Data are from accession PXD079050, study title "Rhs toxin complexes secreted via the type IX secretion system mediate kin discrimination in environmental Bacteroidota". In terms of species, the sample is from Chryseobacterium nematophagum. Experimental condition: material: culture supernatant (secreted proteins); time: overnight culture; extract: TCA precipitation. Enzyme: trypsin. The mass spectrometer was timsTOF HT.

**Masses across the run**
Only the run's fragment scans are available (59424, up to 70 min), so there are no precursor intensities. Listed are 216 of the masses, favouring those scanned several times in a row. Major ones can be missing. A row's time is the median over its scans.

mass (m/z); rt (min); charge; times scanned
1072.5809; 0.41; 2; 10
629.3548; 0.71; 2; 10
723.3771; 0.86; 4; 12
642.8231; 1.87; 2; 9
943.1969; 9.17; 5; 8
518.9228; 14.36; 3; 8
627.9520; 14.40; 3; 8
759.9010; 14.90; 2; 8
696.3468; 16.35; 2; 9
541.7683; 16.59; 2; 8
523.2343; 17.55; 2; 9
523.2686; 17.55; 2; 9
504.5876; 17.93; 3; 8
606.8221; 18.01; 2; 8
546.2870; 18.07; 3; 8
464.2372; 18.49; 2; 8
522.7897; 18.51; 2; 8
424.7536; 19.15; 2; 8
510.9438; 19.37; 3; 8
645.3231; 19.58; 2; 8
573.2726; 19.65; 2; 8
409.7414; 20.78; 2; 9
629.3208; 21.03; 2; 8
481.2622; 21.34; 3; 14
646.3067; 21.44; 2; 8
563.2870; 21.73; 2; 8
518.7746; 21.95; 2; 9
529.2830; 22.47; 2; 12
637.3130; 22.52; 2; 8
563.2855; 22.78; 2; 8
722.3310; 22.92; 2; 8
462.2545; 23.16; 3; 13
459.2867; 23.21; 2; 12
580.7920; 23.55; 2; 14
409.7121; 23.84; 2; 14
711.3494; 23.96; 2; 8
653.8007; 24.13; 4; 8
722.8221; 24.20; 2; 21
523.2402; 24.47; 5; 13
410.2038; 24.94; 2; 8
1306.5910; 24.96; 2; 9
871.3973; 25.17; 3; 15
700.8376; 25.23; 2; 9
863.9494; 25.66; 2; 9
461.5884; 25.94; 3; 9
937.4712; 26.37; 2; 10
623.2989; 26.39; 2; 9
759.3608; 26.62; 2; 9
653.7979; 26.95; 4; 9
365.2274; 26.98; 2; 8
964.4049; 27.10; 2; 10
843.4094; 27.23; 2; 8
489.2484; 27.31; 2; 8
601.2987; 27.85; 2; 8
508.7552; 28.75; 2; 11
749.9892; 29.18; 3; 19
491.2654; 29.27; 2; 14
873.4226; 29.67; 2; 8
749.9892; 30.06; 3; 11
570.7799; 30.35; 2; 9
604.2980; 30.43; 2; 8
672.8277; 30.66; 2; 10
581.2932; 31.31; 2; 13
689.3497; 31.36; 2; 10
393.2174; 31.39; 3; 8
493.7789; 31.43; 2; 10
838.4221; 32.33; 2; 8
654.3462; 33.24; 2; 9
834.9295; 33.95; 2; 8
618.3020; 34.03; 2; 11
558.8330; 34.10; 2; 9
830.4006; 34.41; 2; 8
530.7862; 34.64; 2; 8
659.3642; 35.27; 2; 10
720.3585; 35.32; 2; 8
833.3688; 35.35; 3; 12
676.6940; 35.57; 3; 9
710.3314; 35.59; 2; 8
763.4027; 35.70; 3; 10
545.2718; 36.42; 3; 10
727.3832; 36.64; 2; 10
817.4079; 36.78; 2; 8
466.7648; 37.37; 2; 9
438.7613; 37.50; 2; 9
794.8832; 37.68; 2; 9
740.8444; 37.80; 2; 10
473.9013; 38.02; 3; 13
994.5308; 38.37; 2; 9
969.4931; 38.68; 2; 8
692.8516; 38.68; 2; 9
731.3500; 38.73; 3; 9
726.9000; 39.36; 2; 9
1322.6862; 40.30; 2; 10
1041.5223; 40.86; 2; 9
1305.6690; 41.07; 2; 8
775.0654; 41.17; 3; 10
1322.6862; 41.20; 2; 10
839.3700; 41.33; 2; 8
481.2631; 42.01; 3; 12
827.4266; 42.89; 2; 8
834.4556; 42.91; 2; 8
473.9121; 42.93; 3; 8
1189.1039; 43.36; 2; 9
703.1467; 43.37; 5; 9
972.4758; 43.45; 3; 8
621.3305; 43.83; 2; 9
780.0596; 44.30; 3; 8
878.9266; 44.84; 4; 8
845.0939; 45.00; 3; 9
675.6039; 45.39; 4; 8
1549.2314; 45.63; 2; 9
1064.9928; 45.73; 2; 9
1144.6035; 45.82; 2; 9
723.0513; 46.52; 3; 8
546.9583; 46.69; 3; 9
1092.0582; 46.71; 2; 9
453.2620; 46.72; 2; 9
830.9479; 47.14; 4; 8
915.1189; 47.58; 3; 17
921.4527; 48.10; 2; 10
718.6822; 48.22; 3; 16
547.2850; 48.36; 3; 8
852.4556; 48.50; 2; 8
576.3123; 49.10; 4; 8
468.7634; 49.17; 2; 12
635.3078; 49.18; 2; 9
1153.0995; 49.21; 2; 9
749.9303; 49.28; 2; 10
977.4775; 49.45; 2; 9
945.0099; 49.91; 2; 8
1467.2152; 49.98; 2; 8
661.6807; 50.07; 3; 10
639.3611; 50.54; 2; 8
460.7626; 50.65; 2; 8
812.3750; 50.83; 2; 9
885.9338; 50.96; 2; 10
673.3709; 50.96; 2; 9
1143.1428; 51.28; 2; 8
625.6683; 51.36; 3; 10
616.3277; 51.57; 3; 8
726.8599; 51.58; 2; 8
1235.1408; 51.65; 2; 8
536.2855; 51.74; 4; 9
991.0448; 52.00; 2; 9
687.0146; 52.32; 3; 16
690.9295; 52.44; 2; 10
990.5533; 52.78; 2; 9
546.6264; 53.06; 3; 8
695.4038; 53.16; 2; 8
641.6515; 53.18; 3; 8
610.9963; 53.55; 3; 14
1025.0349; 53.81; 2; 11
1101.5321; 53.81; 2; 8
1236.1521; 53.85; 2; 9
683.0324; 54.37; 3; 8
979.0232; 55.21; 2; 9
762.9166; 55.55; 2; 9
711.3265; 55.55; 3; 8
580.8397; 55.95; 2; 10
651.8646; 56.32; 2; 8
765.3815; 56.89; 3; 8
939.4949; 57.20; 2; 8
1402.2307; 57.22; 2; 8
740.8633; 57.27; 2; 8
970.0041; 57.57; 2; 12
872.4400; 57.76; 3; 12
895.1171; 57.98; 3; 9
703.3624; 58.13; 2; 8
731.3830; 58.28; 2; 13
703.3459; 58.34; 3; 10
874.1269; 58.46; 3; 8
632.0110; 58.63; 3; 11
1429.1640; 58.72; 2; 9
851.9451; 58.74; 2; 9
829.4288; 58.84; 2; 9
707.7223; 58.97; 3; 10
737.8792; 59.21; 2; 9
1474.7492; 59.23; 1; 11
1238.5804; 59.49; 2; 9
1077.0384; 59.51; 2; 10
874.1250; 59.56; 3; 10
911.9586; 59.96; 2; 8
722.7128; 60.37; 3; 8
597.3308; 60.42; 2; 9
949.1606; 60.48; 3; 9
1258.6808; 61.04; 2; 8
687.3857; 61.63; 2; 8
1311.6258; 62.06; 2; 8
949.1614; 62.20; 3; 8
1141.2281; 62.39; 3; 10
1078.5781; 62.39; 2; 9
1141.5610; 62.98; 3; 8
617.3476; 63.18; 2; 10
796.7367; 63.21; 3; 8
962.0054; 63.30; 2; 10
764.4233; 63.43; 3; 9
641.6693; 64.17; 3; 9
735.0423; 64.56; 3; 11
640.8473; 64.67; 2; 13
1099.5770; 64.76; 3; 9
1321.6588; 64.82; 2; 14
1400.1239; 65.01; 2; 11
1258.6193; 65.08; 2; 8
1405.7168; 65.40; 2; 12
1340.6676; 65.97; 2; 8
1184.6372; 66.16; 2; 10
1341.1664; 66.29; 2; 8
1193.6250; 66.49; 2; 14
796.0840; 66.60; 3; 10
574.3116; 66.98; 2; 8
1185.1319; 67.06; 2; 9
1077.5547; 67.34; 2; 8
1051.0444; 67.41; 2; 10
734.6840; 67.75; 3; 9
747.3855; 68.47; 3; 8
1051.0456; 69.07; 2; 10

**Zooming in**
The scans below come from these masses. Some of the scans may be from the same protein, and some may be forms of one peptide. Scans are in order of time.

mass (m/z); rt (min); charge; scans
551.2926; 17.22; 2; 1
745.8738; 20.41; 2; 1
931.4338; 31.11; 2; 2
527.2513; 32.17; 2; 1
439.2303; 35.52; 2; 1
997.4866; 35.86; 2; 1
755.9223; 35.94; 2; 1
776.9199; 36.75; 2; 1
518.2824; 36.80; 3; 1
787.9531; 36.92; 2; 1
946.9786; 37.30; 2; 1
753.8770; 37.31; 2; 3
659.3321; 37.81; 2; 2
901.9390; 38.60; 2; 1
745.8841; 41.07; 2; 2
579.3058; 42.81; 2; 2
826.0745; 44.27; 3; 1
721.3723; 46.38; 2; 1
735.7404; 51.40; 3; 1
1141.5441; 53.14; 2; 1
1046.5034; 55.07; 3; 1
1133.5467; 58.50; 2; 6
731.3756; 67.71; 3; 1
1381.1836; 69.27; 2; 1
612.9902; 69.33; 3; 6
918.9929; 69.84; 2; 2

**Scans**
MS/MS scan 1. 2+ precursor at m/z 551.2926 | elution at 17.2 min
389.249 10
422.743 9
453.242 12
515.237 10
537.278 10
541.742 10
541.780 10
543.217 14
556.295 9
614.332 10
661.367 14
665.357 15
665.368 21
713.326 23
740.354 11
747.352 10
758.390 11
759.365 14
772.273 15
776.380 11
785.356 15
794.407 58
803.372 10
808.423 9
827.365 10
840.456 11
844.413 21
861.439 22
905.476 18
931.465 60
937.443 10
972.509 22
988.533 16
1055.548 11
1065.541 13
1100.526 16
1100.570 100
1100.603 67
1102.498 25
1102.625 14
Interpretation: GLHEFENKK
Assignment confidence: 99%
Identified fragments:
389.249	y3+
543.217	int HEFE
665.357	y5+
713.326	b6+
776.380	y6-H2O+
794.407	y6+
827.365	b7+
931.465	y7+
937.443	b8-H2O+

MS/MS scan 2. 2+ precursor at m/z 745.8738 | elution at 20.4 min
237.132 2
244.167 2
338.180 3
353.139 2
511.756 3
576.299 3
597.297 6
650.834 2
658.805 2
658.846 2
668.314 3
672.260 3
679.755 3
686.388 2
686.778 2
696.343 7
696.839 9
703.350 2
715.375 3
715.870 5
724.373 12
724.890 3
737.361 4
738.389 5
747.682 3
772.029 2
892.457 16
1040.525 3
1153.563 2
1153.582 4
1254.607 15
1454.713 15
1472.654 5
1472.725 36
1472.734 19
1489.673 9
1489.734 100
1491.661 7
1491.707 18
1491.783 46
Interpretation: VHTNFSQTTAATGR
Assignment confidence: 90%
Identified fragments:
237.132	b2+
338.180	b3+
511.756	y10-NH3++
576.299	y6+
658.805	b13++
668.314	b6-H2O+
696.343	y13++
696.839	y13++ isotope
737.361	precursor-NH3++
892.457	y9+
1153.563	y11+
1254.607	y12+

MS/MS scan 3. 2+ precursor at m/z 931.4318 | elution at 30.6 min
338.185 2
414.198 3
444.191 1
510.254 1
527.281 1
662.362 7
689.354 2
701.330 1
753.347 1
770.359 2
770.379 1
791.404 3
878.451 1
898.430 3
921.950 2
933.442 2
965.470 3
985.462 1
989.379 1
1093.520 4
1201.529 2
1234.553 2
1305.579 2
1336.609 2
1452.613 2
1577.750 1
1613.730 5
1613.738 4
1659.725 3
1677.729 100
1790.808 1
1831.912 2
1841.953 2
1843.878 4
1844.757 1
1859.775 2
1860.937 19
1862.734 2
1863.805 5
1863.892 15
Interpretation: AIPQM[+15.9949]ADSDEVAENIDK
Assignment confidence: 90%
Identified fragments:
414.198	int VAEN
444.191	int PQM[+15.9949]A
689.354	y6+
1234.553	y11+
1305.579	y12+
1452.613	y13+
1613.730	y15-CH4SO+
1659.725	y15-H2O+
1677.729	y15+
1790.808	y16+

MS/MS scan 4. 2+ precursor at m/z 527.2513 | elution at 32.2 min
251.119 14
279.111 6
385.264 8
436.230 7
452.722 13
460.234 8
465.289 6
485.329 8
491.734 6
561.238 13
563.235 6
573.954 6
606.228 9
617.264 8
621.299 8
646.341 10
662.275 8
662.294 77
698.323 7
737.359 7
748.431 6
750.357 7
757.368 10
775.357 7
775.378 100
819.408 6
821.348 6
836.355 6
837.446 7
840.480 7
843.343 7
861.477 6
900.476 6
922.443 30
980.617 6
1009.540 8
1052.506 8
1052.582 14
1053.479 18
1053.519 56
Interpretation: MFLTEC[+57.0215]PR
Assignment confidence: 98%
Identified fragments:
251.119	a2+
279.111	b2+
452.722	y7-H2O++
561.238	y4+
662.294	y5+
757.368	y6-H2O+
775.378	y6+
922.443	y7+
1053.479	precursor+

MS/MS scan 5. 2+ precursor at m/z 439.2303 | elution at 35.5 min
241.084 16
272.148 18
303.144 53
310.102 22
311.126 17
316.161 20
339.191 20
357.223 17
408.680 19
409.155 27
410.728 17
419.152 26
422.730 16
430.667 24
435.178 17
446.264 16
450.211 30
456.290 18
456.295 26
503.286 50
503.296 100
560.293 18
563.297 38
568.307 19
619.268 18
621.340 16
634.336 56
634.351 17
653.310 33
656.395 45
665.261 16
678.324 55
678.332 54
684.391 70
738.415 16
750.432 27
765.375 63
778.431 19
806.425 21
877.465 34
Interpretation: AKDIFHF
Assignment confidence: 99%
Identified fragments:
303.144	y2+
450.211	y3+
563.297	y4+
678.324	y5+
806.425	y6+

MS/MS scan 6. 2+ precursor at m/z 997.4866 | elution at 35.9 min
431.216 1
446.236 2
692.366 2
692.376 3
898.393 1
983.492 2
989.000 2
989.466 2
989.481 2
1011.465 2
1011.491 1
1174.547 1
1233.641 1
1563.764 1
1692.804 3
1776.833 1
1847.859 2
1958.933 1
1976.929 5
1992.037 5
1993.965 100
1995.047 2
Interpretation: STIEQSDHLYQFVNNAK
Assignment confidence: 90%
Identified fragments:
431.216	b4+
446.236	y4+
692.376	y6+
898.393	b8+
983.492	y8+
1011.465	b9+
1174.547	b10+
1233.641	y10+
1563.764	y13+
1692.804	y14+
1776.833	b15+
1847.859	b16+
1993.965	precursor+

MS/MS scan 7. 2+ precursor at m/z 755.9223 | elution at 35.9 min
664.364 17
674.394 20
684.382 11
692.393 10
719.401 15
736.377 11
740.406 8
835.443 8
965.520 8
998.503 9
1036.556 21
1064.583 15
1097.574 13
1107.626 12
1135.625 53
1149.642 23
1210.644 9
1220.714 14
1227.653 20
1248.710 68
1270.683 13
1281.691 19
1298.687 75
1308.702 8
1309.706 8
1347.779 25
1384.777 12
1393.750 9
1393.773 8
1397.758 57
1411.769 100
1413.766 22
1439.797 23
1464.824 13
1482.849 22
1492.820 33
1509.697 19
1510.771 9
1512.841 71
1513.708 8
Interpretation: unassigned

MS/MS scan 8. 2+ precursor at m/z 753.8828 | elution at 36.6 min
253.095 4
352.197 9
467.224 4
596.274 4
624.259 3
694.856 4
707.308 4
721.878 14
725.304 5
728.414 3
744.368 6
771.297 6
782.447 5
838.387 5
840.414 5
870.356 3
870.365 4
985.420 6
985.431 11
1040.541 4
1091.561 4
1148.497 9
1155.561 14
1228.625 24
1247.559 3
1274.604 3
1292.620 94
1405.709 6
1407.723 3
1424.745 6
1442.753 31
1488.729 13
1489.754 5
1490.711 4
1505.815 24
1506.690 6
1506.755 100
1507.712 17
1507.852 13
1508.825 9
Interpretation: TLHDEELM[+15.9949]YVLK
Assignment confidence: 99%
Identified fragments:
352.197	b3+
467.224	b4+
596.274	b5+
694.856	y11-NH3++
707.308	b6-H2O+
721.878	precursor-CH4SO++
725.304	b6+
782.447	y6+
838.387	b7+
985.431	b8+
1040.541	y8+
1091.561	y9-CH4SO+
1148.497	b9+
1155.561	y9+
1228.625	y10-CH4SO+
1247.559	b10+
1274.604	y10-H2O+
1292.620	y10+
1405.709	y11+
1506.755	precursor+

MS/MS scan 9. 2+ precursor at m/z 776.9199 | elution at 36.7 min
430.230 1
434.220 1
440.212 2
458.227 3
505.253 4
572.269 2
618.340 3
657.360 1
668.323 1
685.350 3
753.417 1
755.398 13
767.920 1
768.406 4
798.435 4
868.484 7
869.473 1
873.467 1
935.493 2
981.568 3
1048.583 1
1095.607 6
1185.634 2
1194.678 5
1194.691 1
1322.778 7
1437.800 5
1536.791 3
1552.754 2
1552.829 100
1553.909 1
Interpretation: DDKVNLIHIAVC[+57.0215]R
Assignment confidence: 99%
Identified fragments:
430.230	a4+
434.220	y3+
440.212	b4-H2O+
458.227	b4+
505.253	y4+
572.269	b5+
618.340	y5+
657.360	a6+
668.323	b6-NH3+
685.350	b6+
755.398	y6+
767.920	precursor-H2O++
768.406	precursor-NH3++
798.435	b7+
868.484	y7+
935.493	b8+
981.568	y8+
1048.583	b9+
1095.607	y9+
1194.678	y10+
1322.778	y11+
1437.800	y12+
1552.829	precursor+

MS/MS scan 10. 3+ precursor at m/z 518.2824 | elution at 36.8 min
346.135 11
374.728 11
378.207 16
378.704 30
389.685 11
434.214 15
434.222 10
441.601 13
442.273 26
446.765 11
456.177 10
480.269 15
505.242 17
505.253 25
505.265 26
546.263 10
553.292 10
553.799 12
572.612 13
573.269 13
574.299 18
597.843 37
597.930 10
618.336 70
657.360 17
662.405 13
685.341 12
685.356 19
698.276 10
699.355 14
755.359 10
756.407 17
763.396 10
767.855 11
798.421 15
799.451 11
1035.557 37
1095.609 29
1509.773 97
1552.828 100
Same neutral mass as scan 9, at another charge and at about the same time. The peaks in common include that scan's b6+, b7+, y3+, y4+, y5+ and y9+.
Interpretation: DDKVNLIHIAVC[+57.0215]R
Assignment confidence: 99%
Identified fragments:
378.207	y6++
434.214	y3+
505.253	y4+
597.843	y10++
618.336	y5+
657.360	a6+
685.356	b6+
798.421	b7+
1095.609	y9+
1552.828	precursor+

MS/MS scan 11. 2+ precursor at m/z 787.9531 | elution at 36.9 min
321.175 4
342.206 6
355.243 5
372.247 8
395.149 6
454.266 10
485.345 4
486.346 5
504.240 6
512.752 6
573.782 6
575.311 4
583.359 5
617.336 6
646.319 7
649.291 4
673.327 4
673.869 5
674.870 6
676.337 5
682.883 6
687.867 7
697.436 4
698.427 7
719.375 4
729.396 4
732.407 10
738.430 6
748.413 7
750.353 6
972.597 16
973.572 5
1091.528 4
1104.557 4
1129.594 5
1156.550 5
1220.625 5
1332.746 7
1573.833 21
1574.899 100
Interpretation: VLENFFKPDIKPK
Assignment confidence: 90%
Identified fragments:
342.206	b3+
355.243	y3-NH3+
485.345	y4+
583.359	y5-NH3+
697.436	y6+
738.430	y12++
972.597	y8+

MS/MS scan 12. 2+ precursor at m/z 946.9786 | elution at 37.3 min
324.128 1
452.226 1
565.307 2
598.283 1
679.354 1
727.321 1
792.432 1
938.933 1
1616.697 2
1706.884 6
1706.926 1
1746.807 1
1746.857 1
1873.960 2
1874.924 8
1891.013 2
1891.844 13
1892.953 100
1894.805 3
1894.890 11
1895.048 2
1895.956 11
Interpretation: ADHKLNLLNFESSYNK
Assignment confidence: 90%
Identified fragments:
324.128	b3+
452.226	b4+
565.307	b5+
598.283	y5+
679.354	b6+
727.321	y6+
792.432	b7+
1706.884	y14+
1746.857	b15+
1892.953	precursor+

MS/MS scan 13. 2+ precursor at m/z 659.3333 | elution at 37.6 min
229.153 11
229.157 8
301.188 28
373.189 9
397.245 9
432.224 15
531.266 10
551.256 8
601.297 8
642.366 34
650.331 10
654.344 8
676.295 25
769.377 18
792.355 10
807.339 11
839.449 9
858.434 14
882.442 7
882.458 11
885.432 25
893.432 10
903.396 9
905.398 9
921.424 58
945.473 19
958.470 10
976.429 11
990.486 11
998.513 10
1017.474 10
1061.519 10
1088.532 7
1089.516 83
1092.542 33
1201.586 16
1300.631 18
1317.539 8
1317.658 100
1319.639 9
Interpretation: FGNLPLDENGNK
Assignment confidence: 60%
Identified fragments:
432.224	b4+
642.366	b6+
650.331	precursor-H2O++
676.295	y6+

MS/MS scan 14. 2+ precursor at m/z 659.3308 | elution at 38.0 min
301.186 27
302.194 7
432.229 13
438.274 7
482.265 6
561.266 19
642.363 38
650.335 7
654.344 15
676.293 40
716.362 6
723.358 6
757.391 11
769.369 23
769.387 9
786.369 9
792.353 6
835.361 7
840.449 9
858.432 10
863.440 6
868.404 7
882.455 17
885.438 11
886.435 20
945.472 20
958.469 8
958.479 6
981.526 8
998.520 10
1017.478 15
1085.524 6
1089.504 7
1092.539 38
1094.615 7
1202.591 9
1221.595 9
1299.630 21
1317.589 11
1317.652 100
Interpretation: FGNLPLDENGNK
Assignment confidence: 90%
Identified fragments:
432.229	b4+
438.274	int NLPL
561.266	y5+
642.363	b6+
676.293	y6+
757.391	b7+
886.435	b8+
1317.652	precursor+

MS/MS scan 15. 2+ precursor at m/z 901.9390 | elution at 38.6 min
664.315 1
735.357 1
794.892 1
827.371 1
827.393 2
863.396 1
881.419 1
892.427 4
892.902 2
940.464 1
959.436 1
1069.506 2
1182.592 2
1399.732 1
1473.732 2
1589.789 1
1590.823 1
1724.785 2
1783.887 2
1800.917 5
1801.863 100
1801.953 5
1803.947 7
Interpretation: KIEQFFEDNFQTEK
Assignment confidence: 60%
Identified fragments:
863.396	y7-H2O+

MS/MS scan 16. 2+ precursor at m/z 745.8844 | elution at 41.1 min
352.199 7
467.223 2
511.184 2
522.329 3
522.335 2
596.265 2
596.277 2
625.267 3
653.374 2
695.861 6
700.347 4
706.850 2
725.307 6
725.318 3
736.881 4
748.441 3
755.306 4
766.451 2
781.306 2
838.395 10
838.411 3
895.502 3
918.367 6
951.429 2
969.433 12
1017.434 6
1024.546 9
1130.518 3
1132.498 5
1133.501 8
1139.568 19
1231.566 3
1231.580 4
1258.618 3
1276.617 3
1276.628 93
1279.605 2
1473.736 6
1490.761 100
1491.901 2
Relative to scan 8, this peptide measures about 16.00 Da lighter. Shared peaks include scan 8's b3+, b4+, b5+, b6+ and b7+. Shifted by that mass: that scan's b8+ to 969.433, b9+ to 1132.498, b10+ to 1231.566, y6+ to 766.451, y8+ to 1024.546.
Interpretation: TLHDEELMYVLK
Assignment confidence: 99%
Identified fragments:
352.199	b3+
467.223	b4+
522.329	y4+
596.265	b5+
653.374	y5+
725.307	b6+
736.881	precursor-H2O++
766.451	y6+
838.395	b7+
895.502	y7+
951.429	b8-H2O+
969.433	b8+
1024.546	y8+
1132.498	b9+
1139.568	y9+
1231.566	b10+
1258.618	y10-H2O+
1276.628	y10+
1490.761	precursor+

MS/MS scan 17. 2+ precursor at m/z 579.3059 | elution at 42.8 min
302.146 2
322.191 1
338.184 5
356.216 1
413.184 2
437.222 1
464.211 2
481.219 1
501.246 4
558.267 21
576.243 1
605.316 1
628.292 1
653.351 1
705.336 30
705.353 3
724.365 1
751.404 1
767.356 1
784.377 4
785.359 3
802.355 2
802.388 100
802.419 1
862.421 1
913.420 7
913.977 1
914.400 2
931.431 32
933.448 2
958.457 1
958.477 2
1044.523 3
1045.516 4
Interpretation: LLEPFGYYR
Assignment confidence: 99%
Identified fragments:
338.184	y2+
356.216	b3+
501.246	y3+
558.267	y4+
705.336	y5+
785.359	y6-NH3+
802.388	y6+
802.419	b7-H2O+
913.420	y7-H2O+
914.400	y7-NH3+
931.431	y7+
1044.523	y8+

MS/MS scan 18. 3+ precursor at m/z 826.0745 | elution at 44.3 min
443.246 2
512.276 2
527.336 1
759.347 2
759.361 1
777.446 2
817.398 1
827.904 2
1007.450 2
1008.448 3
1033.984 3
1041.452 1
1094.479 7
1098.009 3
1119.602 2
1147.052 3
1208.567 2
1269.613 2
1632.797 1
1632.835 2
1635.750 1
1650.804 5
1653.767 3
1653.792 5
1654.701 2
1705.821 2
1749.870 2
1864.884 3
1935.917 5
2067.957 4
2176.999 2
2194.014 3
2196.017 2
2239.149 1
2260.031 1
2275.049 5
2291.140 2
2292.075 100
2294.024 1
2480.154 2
Interpretation: AIPQMADSDEVAENIDKSLSNTK
Assignment confidence: 90%
Identified fragments:
777.446	y7+
1033.984	y19++
1098.009	y20++
1119.602	y10+
1749.870	y16+
1864.884	y17+
1935.917	y18+
2176.999	y20-H2O+
2275.049	y21-NH3+
2292.075	y21+

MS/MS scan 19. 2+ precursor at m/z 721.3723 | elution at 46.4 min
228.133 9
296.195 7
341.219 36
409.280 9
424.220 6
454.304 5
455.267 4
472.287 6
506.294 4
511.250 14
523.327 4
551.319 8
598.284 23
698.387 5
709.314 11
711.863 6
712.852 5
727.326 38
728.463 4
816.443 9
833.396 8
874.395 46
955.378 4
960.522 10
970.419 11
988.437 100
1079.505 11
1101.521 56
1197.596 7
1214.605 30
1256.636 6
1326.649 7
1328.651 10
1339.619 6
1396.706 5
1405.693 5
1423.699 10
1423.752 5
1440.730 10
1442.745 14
Against scan 12, this peptide measures about 451.21 Da lighter. Shared peaks include scan 12's y5+ and y6+. Moved by the same mass: scan 12's b7+ to 341.219 (b3+ here).
Interpretation: LNLLNFESSYNK
Assignment confidence: 99%
Identified fragments:
228.133	b2+
341.219	b3+
424.220	y3+
454.304	b4+
511.250	y4+
551.319	b5-NH3+
598.284	y5+
698.387	b6-NH3+
709.314	y6-H2O+
712.852	precursor-NH3++
727.326	y6+
874.395	y7+
970.419	y8-H2O+
988.437	y8+
1101.521	y9+
1214.605	y10+
1328.651	y11+

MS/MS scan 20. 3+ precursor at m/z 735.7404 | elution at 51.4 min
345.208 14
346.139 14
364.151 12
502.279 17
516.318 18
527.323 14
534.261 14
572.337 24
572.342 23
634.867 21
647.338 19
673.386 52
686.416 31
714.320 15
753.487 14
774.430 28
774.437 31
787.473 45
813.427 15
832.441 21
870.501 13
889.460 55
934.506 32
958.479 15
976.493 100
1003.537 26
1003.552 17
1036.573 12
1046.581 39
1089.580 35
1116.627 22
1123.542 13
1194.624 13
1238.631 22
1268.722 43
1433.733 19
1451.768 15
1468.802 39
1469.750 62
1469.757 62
Interpretation: FSEIGIKDILLSDTTGVATPK
Assignment confidence: 99%
Identified fragments:
345.208	y3+
346.139	b3-H2O+
364.151	b3+
502.279	b9++
534.261	b5+
572.342	y6+
647.338	b6+
673.386	y7+
774.437	y8+
889.460	y9+
958.479	y10-H2O+
976.493	y10+
1003.552	b9+
1089.580	y11+
1116.627	b10+

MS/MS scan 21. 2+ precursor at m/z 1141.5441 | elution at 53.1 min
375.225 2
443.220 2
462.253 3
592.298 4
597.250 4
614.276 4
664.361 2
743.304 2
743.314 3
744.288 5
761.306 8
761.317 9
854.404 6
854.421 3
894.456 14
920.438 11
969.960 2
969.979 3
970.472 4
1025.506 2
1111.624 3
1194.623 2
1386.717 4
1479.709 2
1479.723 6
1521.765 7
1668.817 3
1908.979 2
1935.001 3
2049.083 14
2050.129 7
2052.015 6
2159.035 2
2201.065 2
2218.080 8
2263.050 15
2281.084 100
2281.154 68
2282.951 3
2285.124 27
Interpretation: DDLVGNM[+15.9949]PTEQVINFMSVEK
Assignment confidence: 90%
Identified fragments:
375.225	y3+
443.220	b4+
462.253	y4+
597.250	b6-NH3+
614.276	b6+
743.304	b7-H2O+
744.288	b7-NH3+
761.317	b7+
854.404	y7+
920.438	y16++
969.960	y17++
1194.623	y10+
1521.765	y13+
1668.817	y14+
2052.015	y18+

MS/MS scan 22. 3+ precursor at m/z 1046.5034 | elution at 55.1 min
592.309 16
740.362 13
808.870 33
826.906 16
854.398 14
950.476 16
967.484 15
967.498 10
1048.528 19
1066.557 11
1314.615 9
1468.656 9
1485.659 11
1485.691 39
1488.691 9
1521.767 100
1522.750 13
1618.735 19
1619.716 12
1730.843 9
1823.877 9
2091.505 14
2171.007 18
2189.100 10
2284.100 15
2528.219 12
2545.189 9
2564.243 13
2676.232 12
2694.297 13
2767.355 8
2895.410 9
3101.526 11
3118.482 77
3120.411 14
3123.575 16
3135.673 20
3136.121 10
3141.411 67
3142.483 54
Interpretation: GIGGC[+57.0215]PMAKDDLVGNMPTEQVINFMSVEK
Assignment confidence: 90%
Identified fragments:
740.362	y6+
808.870	b16++
826.906	y14++
854.398	y7+
950.476	y8-NH3+
967.498	y8+
1066.557	y9+
1314.615	b13+
1468.656	b15-NH3+
1485.691	b15+
1521.767	y13+
1823.877	y16+
2171.007	b21+
2284.100	b22+
2545.189	b24+
2676.232	b25+

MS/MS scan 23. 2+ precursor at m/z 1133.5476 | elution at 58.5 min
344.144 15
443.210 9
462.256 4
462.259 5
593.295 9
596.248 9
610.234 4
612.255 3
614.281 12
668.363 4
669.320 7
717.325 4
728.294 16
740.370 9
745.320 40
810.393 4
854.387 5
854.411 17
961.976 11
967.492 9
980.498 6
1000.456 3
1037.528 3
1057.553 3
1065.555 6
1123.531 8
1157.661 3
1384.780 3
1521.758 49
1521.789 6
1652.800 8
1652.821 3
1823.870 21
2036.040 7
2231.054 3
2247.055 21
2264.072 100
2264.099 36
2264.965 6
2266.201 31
Compared with scan 21, the neutral mass is about 15.99 Da lighter. Recurring here: that scan's b4+, b6+, y4+, y7+ and y13+. Moved by the same mass, divided by the ion's charge: scan 21's b7+ to 745.320, y14+ to 1652.800, y17++ to 961.976, y18+ to 2036.040.
Interpretation: DDLVGNMPTEQVINFMSVEK
Assignment confidence: 99%
Identified fragments:
344.144	b3+
443.210	b4+
462.256	y4+
593.295	y5+
614.281	b6+
668.363	int PTEQVI
717.325	a7+
728.294	b7-NH3+
740.370	y6+
745.320	b7+
854.411	y7+
961.976	y17++
967.492	y8+
1521.758	y13+
1652.800	y14+
1823.870	y16+
2036.040	y18+

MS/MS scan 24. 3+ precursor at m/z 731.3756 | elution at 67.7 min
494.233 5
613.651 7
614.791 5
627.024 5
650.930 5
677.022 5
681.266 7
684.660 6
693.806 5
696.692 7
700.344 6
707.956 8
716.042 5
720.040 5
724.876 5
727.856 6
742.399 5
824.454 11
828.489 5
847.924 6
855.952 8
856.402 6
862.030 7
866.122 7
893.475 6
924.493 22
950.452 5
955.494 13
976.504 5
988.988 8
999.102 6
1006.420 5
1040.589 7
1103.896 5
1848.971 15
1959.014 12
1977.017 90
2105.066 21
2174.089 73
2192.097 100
Interpretation: SQEEAFDEVIKIWELVEK
Assignment confidence: 60%
Identified fragments:
742.399	y12-NH3++
824.454	y13++
924.493	y15++
1959.014	y16-H2O+
1977.017	y16+
2105.066	y17+

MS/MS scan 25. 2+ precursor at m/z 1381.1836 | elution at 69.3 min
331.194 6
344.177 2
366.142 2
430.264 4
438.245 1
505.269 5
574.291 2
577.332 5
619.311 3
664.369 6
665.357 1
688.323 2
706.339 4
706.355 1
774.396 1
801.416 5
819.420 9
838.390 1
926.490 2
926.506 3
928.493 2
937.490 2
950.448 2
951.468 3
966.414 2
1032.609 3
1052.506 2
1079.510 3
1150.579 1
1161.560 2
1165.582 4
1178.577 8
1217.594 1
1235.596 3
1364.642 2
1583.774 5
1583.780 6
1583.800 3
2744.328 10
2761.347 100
Interpretation: IDYINSLMEVGFDVLDC[+57.0215]LSFVSPK
Assignment confidence: 99%
Identified fragments:
331.194	y3+
430.264	y4+
505.269	b4+
577.332	y5+
619.311	b5+
664.369	y6+
688.323	b6-H2O+
706.339	b6+
801.416	b7-H2O+
819.420	b7+
937.490	y8+
950.448	b8+
1052.506	y9+
1079.510	b9+
1150.579	a10+
1161.560	b10-NH3+
1165.582	y10+
1178.577	b10+
1217.594	b11-H2O+
1235.596	b11+
1364.642	b12-H2O+
1583.780	y14+
2761.347	precursor+

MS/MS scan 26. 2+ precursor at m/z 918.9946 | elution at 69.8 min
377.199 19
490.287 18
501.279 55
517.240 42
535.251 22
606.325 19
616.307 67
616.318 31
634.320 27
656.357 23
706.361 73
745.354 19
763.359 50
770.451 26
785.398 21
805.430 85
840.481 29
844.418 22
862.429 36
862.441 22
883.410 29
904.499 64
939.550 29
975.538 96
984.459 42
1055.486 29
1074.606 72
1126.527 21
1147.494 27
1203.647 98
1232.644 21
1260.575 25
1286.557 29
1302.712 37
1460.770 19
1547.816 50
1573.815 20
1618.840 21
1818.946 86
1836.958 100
Interpretation: AFASGTVEVAVVSEIETK
Assignment confidence: 99%
Identified fragments:
377.199	y3+
490.287	y4+
517.240	b6-H2O+
535.251	b6+
606.325	a7+
616.307	b7-H2O+
634.320	b7+
706.361	y6+
745.354	b8-H2O+
763.359	b8+
805.430	y7+
844.418	b9-H2O+
862.429	b9+
904.499	y8+
975.538	y9+
1074.606	y10+
1203.647	y11+
1302.712	y12+
1460.770	b15+
1547.816	y15+
1618.840	y16+
1836.958	precursor+

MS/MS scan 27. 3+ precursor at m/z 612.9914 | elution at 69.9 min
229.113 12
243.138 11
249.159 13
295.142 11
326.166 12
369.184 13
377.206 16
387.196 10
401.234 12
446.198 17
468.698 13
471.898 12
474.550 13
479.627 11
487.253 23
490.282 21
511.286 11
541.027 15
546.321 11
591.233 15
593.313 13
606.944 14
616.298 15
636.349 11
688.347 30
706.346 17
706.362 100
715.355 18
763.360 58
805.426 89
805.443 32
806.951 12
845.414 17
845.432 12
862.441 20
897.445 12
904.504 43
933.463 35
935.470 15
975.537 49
The same neutral mass as scan 26, in a different charge state and at about the same time. Recurring here: that scan's b8+, b9+, y3+, y4+, y6+, y7+, y8+ and y9+.
Interpretation: AFASGTVEVAVVSEIETK
Assignment confidence: 90%
Identified fragments:
377.206	y3+
490.282	y4+
593.313	y11-H2O++
616.298	b7-H2O+
688.347	y6-H2O+
706.362	y6+
763.360	b8+
805.426	y7+
862.441	b9+
904.504	y8+
933.463	b10+
975.537	y9+

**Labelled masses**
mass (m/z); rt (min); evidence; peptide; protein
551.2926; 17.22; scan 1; GLHEFENKK; pepE
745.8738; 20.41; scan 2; VHTNFSQTTAATGR; polA
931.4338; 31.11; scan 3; AIPQM[+15.9949]ADSDEVAENIDK; Hydroxymethylglutaryl-CoA lyase (A0A3M7LDQ4)
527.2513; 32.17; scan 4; MFLTEC[+57.0215]PR; Hydroxymethylglutaryl-CoA lyase (A0A3M7LDQ4)
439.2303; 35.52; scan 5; AKDIFHF; Hydroxymethylglutaryl-CoA lyase (A0A3M7LDQ4)
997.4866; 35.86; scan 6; STIEQSDHLYQFVNNAK; polA
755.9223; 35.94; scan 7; no label; -
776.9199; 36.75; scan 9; DDKVNLIHIAVC[+57.0215]R; Uncharacterized protein (A0A3M7LFK8)
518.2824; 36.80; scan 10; DDKVNLIHIAVC[+57.0215]R; Uncharacterized protein (A0A3M7LFK8)
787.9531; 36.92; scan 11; VLENFFKPDIKPK; menD
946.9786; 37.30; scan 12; ADHKLNLLNFESSYNK; Hydroxymethylglutaryl-CoA lyase (A0A3M7LDQ4)
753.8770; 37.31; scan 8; TLHDEELM[+15.9949]YVLK; pepE
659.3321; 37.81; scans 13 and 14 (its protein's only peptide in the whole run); FGNLPLDENGNK; Succinate dehydrogenase (A0A3M7TLG2) (rests on one peptide)
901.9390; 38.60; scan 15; KIEQFFEDNFQTEK (uncertain); Uncharacterized protein (A0A3M7LFK8), if the peptide is right
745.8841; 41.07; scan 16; TLHDEELMYVLK; pepE
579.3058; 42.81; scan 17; LLEPFGYYR; Uncharacterized protein (A0A3M7LFK8)
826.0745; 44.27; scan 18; AIPQMADSDEVAENIDKSLSNTK; Hydroxymethylglutaryl-CoA lyase (A0A3M7LDQ4)
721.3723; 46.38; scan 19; LNLLNFESSYNK; Hydroxymethylglutaryl-CoA lyase (A0A3M7LDQ4)
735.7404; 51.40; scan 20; FSEIGIKDILLSDTTGVATPK; Hydroxymethylglutaryl-CoA lyase (A0A3M7LDQ4)
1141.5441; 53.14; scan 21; DDLVGNM[+15.9949]PTEQVINFMSVEK; Hydroxymethylglutaryl-CoA lyase (A0A3M7LDQ4)
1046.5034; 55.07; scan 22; GIGGC[+57.0215]PMAKDDLVGNMPTEQVINFMSVEK; Hydroxymethylglutaryl-CoA lyase (A0A3M7LDQ4)
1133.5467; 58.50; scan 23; DDLVGNMPTEQVINFMSVEK; Hydroxymethylglutaryl-CoA lyase (A0A3M7LDQ4)
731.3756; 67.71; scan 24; SQEEAFDEVIKIWELVEK (uncertain); Hydroxymethylglutaryl-CoA lyase (A0A3M7LDQ4), if the peptide is right
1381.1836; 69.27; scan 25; IDYINSLMEVGFDVLDC[+57.0215]LSFVSPK; Hydroxymethylglutaryl-CoA lyase (A0A3M7LDQ4)
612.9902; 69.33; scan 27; AFASGTVEVAVVSEIETK; polA
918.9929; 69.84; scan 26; AFASGTVEVAVVSEIETK; polA

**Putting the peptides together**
- Scans 1, 8 and 16: 2 peptides of Dipeptidase PepE (pepE, A0A3M7L6M5). These scans cover residues 67-75 and 97-108 of its 230 residues.
- Scans 2, 6, 26 and 27: 3 peptides of DNA polymerase I (polA, A0A3M7LBF6). These scans cover residues 294-311, 344-360 and 672-685 of its 945 residues.
- Scans 3, 4, 5, 12, 18, 19, 20, 21, 22, 23 and 25: 10 peptides of Hydroxymethylglutaryl-CoA lyase (D1632_02555, A0A3M7LDQ4). These scans cover residues 1-8, 24-70, 161-181 and 231-282 of its 282 residues. Scan 24 may belong here too.
- Scans 9, 10 and 17: 2 peptides of Uncharacterized protein (D1632_03075, A0A3M7LFK8). These scans cover residues 49-70 of its 113 residues. Scan 15 may belong here too.